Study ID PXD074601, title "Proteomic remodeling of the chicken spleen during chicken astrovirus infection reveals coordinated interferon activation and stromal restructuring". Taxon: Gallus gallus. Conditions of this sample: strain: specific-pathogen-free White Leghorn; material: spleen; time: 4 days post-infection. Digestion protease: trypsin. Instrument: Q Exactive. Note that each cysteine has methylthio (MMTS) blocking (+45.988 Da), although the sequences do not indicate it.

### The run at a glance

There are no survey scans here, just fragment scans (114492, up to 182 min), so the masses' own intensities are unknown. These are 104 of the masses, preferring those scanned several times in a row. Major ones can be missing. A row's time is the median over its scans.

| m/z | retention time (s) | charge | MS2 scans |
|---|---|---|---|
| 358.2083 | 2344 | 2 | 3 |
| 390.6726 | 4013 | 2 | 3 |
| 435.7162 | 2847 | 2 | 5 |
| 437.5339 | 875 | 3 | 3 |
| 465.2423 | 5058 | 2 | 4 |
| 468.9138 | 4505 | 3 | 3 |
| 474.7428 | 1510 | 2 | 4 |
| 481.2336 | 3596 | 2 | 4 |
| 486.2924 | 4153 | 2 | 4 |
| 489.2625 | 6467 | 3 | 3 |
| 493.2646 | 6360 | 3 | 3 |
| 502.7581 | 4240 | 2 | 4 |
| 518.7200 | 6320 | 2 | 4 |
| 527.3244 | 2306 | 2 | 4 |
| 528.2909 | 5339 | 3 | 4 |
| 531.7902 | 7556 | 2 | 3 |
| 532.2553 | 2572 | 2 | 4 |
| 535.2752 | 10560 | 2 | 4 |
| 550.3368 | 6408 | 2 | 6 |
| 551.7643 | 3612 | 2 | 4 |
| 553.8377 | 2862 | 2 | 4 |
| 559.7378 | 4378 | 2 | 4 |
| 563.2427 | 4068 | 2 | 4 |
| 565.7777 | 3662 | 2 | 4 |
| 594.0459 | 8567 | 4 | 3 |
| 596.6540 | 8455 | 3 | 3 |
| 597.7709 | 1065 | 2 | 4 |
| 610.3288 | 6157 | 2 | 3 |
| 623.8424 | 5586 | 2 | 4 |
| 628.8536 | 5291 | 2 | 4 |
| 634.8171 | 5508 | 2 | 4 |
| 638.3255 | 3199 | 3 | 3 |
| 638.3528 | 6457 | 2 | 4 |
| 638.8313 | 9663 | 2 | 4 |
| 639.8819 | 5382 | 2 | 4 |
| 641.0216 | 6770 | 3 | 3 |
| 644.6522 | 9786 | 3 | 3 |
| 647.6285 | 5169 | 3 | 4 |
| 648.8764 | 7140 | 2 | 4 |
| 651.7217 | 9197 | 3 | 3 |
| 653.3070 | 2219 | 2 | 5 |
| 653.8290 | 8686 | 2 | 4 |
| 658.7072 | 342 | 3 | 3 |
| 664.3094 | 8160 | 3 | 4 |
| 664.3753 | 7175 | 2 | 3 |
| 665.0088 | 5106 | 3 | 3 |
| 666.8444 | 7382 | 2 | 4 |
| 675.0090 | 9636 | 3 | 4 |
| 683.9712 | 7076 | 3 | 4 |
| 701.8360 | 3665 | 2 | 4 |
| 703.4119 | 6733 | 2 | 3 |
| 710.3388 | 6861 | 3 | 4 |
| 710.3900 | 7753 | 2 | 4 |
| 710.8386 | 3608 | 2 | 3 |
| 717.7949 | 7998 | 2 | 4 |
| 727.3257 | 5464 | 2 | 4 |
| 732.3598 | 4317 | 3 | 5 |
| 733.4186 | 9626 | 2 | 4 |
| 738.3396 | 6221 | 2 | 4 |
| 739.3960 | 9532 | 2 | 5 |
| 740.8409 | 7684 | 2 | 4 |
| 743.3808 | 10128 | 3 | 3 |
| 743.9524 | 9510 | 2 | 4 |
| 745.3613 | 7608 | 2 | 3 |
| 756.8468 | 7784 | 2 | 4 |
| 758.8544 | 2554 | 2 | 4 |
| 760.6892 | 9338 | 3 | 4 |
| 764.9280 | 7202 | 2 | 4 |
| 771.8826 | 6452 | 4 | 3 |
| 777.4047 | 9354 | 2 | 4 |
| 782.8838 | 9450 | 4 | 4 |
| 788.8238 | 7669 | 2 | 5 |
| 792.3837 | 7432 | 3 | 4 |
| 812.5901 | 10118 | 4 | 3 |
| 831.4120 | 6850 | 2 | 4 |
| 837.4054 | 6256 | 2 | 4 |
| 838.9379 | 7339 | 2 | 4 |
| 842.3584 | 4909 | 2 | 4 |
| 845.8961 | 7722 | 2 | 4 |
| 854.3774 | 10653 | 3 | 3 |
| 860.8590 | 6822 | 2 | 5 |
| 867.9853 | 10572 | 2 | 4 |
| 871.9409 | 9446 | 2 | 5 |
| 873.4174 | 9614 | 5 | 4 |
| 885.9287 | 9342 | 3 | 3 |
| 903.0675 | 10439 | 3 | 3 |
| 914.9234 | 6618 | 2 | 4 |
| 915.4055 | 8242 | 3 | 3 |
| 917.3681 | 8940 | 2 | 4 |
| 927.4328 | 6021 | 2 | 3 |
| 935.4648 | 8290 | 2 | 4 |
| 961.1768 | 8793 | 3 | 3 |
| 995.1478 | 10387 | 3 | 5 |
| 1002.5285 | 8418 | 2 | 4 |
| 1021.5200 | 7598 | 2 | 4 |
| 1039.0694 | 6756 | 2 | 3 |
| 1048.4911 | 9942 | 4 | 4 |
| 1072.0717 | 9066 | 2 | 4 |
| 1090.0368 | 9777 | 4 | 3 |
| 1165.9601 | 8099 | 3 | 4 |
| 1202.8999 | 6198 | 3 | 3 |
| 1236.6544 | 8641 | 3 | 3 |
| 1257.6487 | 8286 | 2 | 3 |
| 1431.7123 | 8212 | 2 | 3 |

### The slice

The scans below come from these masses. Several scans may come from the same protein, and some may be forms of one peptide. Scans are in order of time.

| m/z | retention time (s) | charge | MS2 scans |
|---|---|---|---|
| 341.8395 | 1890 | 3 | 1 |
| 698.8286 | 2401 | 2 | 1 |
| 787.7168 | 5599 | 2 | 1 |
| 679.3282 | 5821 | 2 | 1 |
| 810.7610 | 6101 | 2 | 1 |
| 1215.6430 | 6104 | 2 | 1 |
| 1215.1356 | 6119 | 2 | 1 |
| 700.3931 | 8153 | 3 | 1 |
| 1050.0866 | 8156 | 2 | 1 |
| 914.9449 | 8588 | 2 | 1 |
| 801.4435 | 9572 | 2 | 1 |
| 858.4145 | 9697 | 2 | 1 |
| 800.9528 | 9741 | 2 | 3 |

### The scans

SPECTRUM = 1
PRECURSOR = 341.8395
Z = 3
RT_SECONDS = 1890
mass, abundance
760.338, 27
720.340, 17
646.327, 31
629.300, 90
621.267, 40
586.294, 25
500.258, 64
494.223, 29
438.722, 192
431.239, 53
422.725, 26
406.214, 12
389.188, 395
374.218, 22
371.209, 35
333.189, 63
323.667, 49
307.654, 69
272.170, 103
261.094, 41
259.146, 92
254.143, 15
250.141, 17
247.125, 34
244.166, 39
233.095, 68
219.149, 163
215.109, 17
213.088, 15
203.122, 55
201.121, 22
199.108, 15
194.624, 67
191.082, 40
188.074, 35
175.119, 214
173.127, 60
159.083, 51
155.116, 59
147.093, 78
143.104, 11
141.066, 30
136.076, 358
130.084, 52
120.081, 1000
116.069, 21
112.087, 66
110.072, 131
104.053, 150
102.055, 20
Explained peaks:
- 120.08: immonium F
- 389.19: y6^2+
- 175.12: y1
- 438.72: y7^2+
- 219.15: a2
- 104.05: immonium M
- 259.15: y4^2+
- 629.30: y5-NH3
- 194.62: y3^2+
- 112.09: immonium R-NH3
- 500.26: y4-NH3
- 323.67: y5^2+
- 646.33: y5
- 760.34: y6-NH3
- 102.06: immonium E
- 250.14: y4-H2O^2+
Putative peptide: FVMEEGRR
Conf.: confident
Other candidates: none in contention
Source protein: Fructose-1,6-bisphosphatase 1 (FBP1, A0A8V0Y0D1)

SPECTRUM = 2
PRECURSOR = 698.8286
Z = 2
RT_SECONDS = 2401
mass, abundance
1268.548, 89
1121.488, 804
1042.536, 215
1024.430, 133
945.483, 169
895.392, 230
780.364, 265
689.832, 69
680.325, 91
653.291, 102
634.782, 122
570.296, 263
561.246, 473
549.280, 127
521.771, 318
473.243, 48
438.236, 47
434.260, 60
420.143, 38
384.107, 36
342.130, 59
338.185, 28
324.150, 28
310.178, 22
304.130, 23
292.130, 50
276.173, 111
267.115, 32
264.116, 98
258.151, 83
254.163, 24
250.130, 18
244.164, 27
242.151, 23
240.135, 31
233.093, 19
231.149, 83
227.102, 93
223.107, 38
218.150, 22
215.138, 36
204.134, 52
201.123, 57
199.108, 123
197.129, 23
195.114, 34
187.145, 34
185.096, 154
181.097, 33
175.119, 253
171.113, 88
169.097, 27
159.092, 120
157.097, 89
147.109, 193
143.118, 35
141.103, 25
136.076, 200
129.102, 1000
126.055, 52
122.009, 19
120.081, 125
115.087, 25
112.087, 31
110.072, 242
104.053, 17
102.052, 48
Explained peaks:
- 1121.49: y11
- 561.25: y11^2+
- 780.36: y8
- 175.12: y1
- 895.39: y9
- 136.08: immonium Y
- 1024.43: y10
- 549.28: y5
- 120.08: immonium F
- 634.78: y12^2+
- 276.17: b2
- 1268.55: y12
- 342.13: int. PED
- 112.09: immonium R-NH3
Putative peptide: KFPEDGSSPYGGR
Conf.: confident
Other candidates: none in contention
Source protein: Fructose-1,6-bisphosphatase 1 (FBP1, A0A8V0Y0D1)

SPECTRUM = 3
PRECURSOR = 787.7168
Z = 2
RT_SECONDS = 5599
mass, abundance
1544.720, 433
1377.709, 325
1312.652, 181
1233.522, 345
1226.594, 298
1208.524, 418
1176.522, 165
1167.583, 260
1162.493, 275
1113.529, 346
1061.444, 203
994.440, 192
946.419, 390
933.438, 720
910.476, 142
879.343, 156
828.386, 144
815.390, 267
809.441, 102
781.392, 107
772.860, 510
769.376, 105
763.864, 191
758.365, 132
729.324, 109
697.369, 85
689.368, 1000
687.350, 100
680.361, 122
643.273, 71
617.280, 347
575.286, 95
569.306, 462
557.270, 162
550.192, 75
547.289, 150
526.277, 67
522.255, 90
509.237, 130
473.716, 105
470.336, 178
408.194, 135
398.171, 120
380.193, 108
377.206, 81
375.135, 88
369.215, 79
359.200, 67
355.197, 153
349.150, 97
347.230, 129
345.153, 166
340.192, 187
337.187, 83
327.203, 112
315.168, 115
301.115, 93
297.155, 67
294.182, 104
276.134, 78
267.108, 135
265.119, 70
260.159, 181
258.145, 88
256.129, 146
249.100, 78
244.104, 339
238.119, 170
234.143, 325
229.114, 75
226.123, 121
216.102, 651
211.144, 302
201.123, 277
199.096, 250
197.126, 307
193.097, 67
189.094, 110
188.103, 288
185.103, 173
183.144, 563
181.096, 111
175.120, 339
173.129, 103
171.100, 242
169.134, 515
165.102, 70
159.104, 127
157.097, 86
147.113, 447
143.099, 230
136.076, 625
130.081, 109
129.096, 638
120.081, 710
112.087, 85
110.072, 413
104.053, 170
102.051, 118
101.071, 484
Explained peaks: nothing assigned
Putative peptide: unknown

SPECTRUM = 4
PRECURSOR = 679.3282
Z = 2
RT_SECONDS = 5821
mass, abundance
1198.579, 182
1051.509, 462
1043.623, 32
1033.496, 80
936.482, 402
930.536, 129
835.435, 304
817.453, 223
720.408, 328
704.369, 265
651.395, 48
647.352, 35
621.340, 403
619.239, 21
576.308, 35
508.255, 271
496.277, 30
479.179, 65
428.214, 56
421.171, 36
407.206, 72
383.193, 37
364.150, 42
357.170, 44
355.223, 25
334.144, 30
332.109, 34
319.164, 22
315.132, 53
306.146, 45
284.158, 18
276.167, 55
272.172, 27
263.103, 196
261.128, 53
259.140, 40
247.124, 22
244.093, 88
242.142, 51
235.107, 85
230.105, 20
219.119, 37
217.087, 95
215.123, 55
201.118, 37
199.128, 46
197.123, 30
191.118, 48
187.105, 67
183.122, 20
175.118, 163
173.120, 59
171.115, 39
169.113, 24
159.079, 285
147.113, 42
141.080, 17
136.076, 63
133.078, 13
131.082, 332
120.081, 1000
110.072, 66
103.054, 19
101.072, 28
Explained peaks:
- 120.08: immonium F
- 1051.51: y9
- 621.34: y5
- 936.48: y8
- 131.08: a2
- 720.41: y6
- 835.44: y7
- 159.08: b2
- 508.26: y4
- 263.10: int. FD
- 1198.58: y10
- 175.12: y1
- 235.11: int. FD-CO
- 1033.50: y9-H2O
- 407.21: y3
- 479.18: int. FDTD
- 276.17: y2
- 306.15: b3
- 364.15: int. FDT
- 259.14: y2-NH3
- 421.17: b4
- 332.11: int. DTD
- 334.14: int. TMT
- 619.24: b6-H2O
Putative peptide: SAFDTDVITMTR isolated at M+1
Conf.: confident
Other candidates: none in contention
Source protein: Fructose-1,6-bisphosphatase 1 (FBP1, A0A8V0Y0D1)

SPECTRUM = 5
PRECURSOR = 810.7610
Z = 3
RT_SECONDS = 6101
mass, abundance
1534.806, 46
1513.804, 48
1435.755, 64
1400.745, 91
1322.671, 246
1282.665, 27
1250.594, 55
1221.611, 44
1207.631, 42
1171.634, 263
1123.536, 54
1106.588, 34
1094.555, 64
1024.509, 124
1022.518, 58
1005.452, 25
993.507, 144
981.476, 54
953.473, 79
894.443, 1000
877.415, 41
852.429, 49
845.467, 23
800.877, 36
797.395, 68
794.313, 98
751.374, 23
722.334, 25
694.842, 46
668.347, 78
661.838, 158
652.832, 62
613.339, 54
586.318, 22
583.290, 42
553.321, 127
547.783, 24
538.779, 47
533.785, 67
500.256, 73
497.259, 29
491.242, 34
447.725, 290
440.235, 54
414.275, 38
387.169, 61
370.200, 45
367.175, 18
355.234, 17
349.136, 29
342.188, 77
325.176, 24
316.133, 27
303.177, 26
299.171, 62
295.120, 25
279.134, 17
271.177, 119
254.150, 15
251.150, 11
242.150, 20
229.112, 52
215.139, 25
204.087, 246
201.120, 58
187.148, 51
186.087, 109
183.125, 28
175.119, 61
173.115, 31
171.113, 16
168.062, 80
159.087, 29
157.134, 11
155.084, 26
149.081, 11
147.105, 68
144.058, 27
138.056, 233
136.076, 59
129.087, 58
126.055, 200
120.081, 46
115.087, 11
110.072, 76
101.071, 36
Explained peaks:
- 894.44: b10
- 447.73: b10^2+
- 1322.67: b14
- 661.84: b14^2+
- 993.51: y8
- 553.32: y4
- 271.18: a4
- 186.09: b3
- 668.35: y5
- 110.07: immonium H
- 797.40: y6
- 1435.76: b15
- 1094.56: b12
- 652.83: b14-H2O^2+
- 299.17: b4
- 175.12: y1
- 440.24: y3
- 981.48: b11
- 538.78: b12-H2O^2+
- 1221.61: y10
- 1207.63: b13
- 877.42: b10-NH3
- 101.07: a2
- 491.24: b11^2+
- 1106.59: y9
- 497.26: y8^2+
- 303.18: y2
- 547.78: b12^2+
- 242.15: int. GIA
- 171.11: int. GI
- 251.15: int. IH
Putative peptide: AGGIATTGHQSILDIVPEDIHQR isolated at M+2
Conf.: confident
Other candidates: none in contention
Source protein: Fructose-1,6-bisphosphatase 1 (FBP1, A0A8V0Y0D1)

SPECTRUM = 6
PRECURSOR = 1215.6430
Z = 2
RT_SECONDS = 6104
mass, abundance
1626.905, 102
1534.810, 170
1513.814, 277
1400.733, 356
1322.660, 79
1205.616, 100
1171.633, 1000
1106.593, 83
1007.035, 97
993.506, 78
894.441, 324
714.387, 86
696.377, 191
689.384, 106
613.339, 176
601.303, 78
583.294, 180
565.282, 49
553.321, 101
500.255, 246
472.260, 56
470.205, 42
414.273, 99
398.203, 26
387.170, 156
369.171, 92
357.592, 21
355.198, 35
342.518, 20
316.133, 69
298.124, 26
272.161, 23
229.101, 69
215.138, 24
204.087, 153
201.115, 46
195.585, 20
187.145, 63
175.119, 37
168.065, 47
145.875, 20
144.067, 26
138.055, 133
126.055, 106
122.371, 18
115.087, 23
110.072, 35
Explained peaks:
- 894.44: b10
- 1534.81: b16
- 553.32: y4
- 1205.62: parent-H2O^2+
- 1106.59: y9
- 1322.66: b14
- 993.51: y8
- 175.12: y1
- 110.07: immonium H
Putative peptide: AGGIATTGHQSILDIVPEDIHQR isolated at M+2
Conf.: fairly confident
Other candidates: none in contention
Source protein: Fructose-1,6-bisphosphatase 1 (FBP1, A0A8V0Y0D1)

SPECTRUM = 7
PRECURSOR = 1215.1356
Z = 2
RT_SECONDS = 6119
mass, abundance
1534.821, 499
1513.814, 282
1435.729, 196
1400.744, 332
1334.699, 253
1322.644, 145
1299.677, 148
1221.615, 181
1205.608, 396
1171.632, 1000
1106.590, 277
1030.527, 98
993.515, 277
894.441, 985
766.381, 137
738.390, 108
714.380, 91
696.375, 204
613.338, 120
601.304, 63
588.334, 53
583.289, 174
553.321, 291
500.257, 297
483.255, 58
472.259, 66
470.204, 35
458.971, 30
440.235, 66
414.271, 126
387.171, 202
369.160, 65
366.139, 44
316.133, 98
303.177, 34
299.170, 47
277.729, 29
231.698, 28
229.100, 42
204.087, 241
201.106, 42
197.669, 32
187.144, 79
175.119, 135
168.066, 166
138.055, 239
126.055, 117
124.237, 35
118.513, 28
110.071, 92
Explained peaks:
- 894.44: b10
- 1534.82: b16
- 1205.61: parent-H2O^2+
- 553.32: y4
- 993.52: y8
- 1106.59: y9
- 1334.70: y11
- 1221.62: y10
- 766.38: b9
- 175.12: y1
- 738.39: a9
- 110.07: immonium H
- 440.24: y3
- 299.17: b4
- 303.18: y2
Putative peptide: AGGIATTGHQSILDIVPEDIHQR isolated at M+1
Conf.: confident
Other candidates: none in contention
Source protein: Fructose-1,6-bisphosphatase 1 (FBP1, A0A8V0Y0D1)

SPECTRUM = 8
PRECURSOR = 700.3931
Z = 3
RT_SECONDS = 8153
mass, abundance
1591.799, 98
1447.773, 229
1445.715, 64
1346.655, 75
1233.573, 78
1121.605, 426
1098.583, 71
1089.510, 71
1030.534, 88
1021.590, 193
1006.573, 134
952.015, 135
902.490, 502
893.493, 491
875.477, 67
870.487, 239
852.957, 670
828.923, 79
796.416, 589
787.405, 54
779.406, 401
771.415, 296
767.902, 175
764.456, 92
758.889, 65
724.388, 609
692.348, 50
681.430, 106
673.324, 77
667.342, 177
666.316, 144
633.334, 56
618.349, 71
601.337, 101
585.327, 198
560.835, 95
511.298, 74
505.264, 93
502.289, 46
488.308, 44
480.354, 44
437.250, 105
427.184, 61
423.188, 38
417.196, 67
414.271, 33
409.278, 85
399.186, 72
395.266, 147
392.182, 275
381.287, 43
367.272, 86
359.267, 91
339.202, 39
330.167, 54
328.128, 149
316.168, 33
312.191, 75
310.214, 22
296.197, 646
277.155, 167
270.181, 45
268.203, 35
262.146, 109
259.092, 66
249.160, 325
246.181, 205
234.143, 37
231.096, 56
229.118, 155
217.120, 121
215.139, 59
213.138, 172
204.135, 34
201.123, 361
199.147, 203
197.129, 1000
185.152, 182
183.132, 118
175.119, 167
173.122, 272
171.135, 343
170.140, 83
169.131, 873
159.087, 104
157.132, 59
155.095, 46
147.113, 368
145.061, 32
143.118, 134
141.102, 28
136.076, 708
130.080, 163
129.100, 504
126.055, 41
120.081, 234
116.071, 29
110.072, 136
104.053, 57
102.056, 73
Explained peaks:
- 197.13: b2
- 169.13: a2
- 136.08: immonium Y
- 852.96: y15^2+
- 296.20: b3
- 724.39: y12^2+
- 796.42: y14^2+
- 902.49: y16^2+
- 893.49: y7
- 147.11: y1
- 1447.77: y12
- 246.18: y2
- 1021.59: y8
- 667.34: y11-NH3^2+
- 767.90: y13^2+
- 395.27: b4
- 952.02: y17^2+
- 560.84: y9^2+
- 764.46: y6
- 359.27: y3
- 367.27: a4
- 409.28: int. PVVL
- 511.30: y8^2+
- 102.06: immonium E
- 618.35: y10^2+
- 875.48: y7-H2O
- 758.89: y13-H2O^2+
- 427.18: int. PDDV
- 787.41: y14-H2O^2+
- 502.29: y8-H2O^2+
- 270.18: int. VLG
- 488.31: y4
- 268.20: a3
- 145.06: int. GS
Putative peptide: VPVVLGSPDDVKEYLEIVK
Conf.: confident
Other candidates: none in contention
Source protein: Fructose-1,6-bisphosphatase 1 (FBP1, A0A8V0Y0D1)
Probable second peptide in the scan: YLDLILNDYVR (2+), giving y1 175.12, b2 277.16, b3 392.18, y3 437.25, b4 505.26, y5 666.32, y6 779.41

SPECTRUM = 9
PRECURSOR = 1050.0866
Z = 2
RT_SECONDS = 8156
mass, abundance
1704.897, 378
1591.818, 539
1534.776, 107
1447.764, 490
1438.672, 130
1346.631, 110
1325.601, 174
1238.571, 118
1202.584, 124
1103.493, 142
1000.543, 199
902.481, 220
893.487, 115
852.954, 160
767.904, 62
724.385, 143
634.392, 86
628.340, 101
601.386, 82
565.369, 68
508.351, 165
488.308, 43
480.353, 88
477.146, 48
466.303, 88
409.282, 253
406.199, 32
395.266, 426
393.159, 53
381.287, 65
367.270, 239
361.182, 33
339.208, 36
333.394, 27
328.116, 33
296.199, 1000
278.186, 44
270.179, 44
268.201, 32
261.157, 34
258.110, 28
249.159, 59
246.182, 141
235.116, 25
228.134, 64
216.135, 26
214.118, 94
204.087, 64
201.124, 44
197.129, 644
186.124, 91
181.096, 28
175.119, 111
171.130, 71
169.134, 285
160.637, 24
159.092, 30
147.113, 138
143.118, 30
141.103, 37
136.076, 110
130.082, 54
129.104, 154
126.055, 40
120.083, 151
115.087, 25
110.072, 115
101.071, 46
The same neutral mass as scan 8, at another charge and at about the same time. Shared peaks include that scan's y2, y4, y7, y12, y12^2+, y13^2+, y15^2+ and y16^2+.
Explained peaks:
- 296.20: b3
- 197.13: b2
- 1591.82: y14
- 1447.76: y12
- 395.27: b4
- 1704.90: y15
- 169.13: a2
- 409.28: int. PVVL
- 367.27: a4
- 902.48: y16^2+
- 1000.54: y18^2+
- 508.35: b5
- 852.95: y15^2+
- 129.10: y1-H2O
- 724.39: y12^2+
- 246.18: y2
- 147.11: y1
- 893.49: y7
- 136.08: immonium Y
- 1534.78: y13
- 466.30: int. PVVLG
- 480.35: a5
- 634.39: b7-H2O
- 601.39: y5
- 565.37: b6
- 767.90: y13^2+
- 278.19: b3-H2O
- 270.18: int. VLG
- 488.31: y4
- 406.20: int. EYL
- 268.20: a3
Putative peptide: VPVVLGSPDDVKEYLEIVK
Conf.: confident
Other candidates: none in contention
Source protein: Fructose-1,6-bisphosphatase 1 (FBP1, A0A8V0Y0D1)

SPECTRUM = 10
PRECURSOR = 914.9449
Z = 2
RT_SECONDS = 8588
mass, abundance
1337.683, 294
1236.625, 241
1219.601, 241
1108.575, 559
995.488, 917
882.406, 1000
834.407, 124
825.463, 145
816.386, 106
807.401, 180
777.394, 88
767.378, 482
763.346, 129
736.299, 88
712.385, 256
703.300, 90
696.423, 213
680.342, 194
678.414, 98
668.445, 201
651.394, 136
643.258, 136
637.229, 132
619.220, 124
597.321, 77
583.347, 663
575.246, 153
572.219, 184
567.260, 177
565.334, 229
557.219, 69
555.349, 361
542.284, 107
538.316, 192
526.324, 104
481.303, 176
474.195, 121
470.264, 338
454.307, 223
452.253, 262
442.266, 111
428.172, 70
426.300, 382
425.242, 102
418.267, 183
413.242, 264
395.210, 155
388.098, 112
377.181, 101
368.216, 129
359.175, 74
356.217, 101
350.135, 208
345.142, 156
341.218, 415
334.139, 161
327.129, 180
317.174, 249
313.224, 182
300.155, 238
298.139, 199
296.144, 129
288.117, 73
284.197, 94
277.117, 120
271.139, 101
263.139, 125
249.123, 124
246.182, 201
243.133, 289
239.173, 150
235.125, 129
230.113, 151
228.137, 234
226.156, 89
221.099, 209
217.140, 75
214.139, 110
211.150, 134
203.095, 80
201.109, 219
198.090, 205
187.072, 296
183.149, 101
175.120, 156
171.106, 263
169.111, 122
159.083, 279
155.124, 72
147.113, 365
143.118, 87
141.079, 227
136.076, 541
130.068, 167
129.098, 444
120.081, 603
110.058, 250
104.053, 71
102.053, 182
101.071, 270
Explained peaks:
- 882.41: y8
- 995.49: y9
- 120.08: immonium F
- 1108.58: y10
- 767.38: y7
- 147.11: y1
- 470.26: int. QLLN[Deamidated]
- 1337.68: y12
- 101.07: immonium Q
- 1236.63: y11
- 1219.60: y11-NH3
- 198.09: b3-H2O
- 246.18: y2
- 680.34: y6
- 418.27: y4
- 327.13: b4-H2O
- 807.40: y14^2+
- 567.26: y5
- 334.14: int. GEF
- 345.14: b4
- 575.25: b6-H2O
- 834.41: b8
- 474.20: b5-H2O
- 816.39: b8-H2O
- 377.18: int. FTQ
- 703.30: b7-H2O
- 359.18: int. FTQ-H2O
- 288.12: int. TGE
Putative peptide: GTGEFTQLLN[Deamidated]SLCTAVK
Conf.: confident
Other candidates: none in contention
Source protein: Fructose-1,6-bisphosphatase 1 (FBP1, A0A8V0Y0D1)

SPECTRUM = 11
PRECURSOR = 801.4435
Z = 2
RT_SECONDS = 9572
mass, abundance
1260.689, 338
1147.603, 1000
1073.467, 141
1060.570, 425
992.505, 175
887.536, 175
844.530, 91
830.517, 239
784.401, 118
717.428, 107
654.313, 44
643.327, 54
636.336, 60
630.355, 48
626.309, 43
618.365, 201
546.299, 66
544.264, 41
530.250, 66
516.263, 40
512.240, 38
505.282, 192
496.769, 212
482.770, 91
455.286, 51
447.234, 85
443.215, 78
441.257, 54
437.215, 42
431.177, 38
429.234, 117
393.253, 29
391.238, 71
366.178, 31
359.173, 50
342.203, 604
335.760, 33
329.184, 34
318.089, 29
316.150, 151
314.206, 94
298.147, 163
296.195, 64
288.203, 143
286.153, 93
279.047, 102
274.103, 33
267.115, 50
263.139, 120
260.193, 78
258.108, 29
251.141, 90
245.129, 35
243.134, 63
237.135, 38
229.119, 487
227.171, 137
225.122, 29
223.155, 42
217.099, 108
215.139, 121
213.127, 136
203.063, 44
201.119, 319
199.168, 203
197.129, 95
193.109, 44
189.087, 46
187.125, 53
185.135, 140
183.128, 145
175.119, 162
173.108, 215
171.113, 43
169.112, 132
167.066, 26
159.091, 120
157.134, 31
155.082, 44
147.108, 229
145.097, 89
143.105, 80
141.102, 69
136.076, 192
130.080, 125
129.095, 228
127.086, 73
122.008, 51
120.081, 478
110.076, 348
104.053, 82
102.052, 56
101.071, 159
Explained peaks:
- 1147.60: y10
- 342.20: b3
- 229.12: b2
- 1060.57: y9
- 1260.69: y11
- 830.52: y7
- 618.37: y5
- 505.28: y4
- 316.15: int. LSN[Deamidated]
- 429.23: int. DILS
- 717.43: y6
- 314.21: a3
- 104.05: immonium M
- 443.22: int. N[Deamidated]DLV
- 391.24: y3
- 455.29: b4
- 359.17: int. INM
- 431.18: int. LSN[Deamidated]D
Putative peptide: LDILSN[Deamidated]DLVINMLK
Conf.: confident
Other candidates: none in contention
Source protein: Fructose-1,6-bisphosphatase 1 (FBP1, A0A8V0Y0D1)

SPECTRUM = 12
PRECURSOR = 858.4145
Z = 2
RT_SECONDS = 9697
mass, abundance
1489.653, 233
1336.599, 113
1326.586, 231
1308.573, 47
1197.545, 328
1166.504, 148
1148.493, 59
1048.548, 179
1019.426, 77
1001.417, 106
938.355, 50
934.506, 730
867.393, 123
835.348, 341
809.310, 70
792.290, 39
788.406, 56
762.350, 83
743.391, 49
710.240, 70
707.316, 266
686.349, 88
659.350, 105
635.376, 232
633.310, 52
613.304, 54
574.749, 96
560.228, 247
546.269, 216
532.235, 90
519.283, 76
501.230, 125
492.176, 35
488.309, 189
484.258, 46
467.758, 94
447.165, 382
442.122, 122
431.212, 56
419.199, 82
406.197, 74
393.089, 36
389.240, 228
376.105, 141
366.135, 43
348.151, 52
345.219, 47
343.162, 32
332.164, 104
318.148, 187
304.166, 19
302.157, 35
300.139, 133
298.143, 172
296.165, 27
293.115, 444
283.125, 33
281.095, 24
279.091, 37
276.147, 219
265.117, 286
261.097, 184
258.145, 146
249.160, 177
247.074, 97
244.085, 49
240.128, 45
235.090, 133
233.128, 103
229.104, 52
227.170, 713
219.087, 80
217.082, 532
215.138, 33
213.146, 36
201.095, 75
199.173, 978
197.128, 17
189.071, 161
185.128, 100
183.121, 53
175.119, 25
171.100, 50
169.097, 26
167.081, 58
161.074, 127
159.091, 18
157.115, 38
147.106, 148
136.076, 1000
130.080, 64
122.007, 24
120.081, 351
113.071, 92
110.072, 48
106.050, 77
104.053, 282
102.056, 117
Explained peaks:
- 136.08: immonium Y
- 934.51: y8
- 120.08: immonium F
- 1197.55: y10
- 104.05: immonium M
- 1489.65: y12
- 635.38: y5
- 1326.59: y11
- 389.24: y3
- 488.31: y4
- 1048.55: y9
- 258.15: y2-H2O
- 300.14: int. PMA
- 102.06: immonium E
- 467.76: y8^2+
- 519.28: b4
- 406.20: int. LYE
- 1308.57: y11-H2O
- 393.09: int. ECN
Putative peptide: LLYECNPMAFVIEK
Conf.: confident
Other candidates: none in contention
Source protein: Fructose-1,6-bisphosphatase 1 (FBP1, A0A8V0Y0D1)

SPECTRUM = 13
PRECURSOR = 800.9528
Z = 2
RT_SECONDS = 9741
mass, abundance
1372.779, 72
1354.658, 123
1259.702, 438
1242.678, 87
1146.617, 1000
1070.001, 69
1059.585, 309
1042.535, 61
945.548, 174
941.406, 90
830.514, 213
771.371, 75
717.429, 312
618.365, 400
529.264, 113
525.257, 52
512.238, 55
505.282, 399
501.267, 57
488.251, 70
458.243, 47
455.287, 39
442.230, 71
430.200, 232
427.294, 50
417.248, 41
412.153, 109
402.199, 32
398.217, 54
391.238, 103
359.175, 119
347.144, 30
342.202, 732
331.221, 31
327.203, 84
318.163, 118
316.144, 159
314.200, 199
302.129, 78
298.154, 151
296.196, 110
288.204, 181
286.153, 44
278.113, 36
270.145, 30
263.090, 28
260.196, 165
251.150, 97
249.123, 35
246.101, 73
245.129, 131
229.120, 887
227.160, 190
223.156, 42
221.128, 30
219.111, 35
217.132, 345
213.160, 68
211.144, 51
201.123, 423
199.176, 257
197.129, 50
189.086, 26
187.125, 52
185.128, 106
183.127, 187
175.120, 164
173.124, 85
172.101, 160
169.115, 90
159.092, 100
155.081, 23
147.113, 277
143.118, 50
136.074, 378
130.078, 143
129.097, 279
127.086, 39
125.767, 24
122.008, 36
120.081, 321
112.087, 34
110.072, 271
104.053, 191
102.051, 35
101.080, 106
Compared with scan 11, this peptide measures about 0.98 Da lighter. Shared peaks include scan 11's b2, b3, b4, y3, y4, y5, y6 and y7. Moved by the same mass: scan 11's y9 to 1059.59, y10 to 1146.62, y11 to 1259.70.
Explained peaks:
- 1146.62: y10
- 229.12: b2
- 342.20: b3
- 1259.70: y11
- 201.12: a2
- 618.37: y5
- 505.28: y4
- 717.43: y6
- 1059.59: y9
- 147.11: y1
- 830.51: y7
- 104.05: immonium M
- 945.55: y8
- 260.20: y2
- 245.13: int. ML
- 359.18: int. INM
- 391.24: y3
- 1242.68: y11-NH3
- 327.20: int. VIN
- 1372.78: y12
- 442.23: int. NDLV
- 488.25: y4-NH3
- 213.16: int. LV
- 427.29: a4
- 458.24: int. VINM
- 455.29: b4
Putative peptide: LDILSNDLVINMLK
Conf.: confident
Other candidates: none in contention
Source protein: Fructose-1,6-bisphosphatase 1 (FBP1, A0A8V0Y0D1)

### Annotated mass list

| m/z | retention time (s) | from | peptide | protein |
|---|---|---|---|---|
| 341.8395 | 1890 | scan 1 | FVMEEGRR | FBP1 |
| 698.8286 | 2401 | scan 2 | KFPEDGSSPYGGR | FBP1 |
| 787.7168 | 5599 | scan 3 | unassigned | - |
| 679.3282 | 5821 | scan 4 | SAFDTDVITMTR isolated at M+1 | FBP1 |
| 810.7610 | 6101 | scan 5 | AGGIATTGHQSILDIVPEDIHQR isolated at M+2 | FBP1 |
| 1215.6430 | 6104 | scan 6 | AGGIATTGHQSILDIVPEDIHQR isolated at M+2 | FBP1 |
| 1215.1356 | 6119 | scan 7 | AGGIATTGHQSILDIVPEDIHQR isolated at M+1 | FBP1 |
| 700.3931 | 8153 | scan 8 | VPVVLGSPDDVKEYLEIVK | FBP1 |
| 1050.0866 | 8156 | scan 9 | VPVVLGSPDDVKEYLEIVK | FBP1 |
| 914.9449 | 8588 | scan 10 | GTGEFTQLLN[Deamidated]SLCTAVK | FBP1 |
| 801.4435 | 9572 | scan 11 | LDILSN[Deamidated]DLVINMLK | FBP1 |
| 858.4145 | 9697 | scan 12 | LLYECNPMAFVIEK | FBP1 |
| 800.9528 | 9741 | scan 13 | LDILSNDLVINMLK | FBP1 |

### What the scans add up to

- Scans 1, 2, 4, 5, 6, 7, 8, 9, 10, 11, 12 and 13: 8 peptides of Fructose-1,6-bisphosphatase 1 (FBP1, A0A8V0Y0D1). These scans cover residues 5-24, 27-43, 74-87, 233-245 and 279-334 of its 339 residues.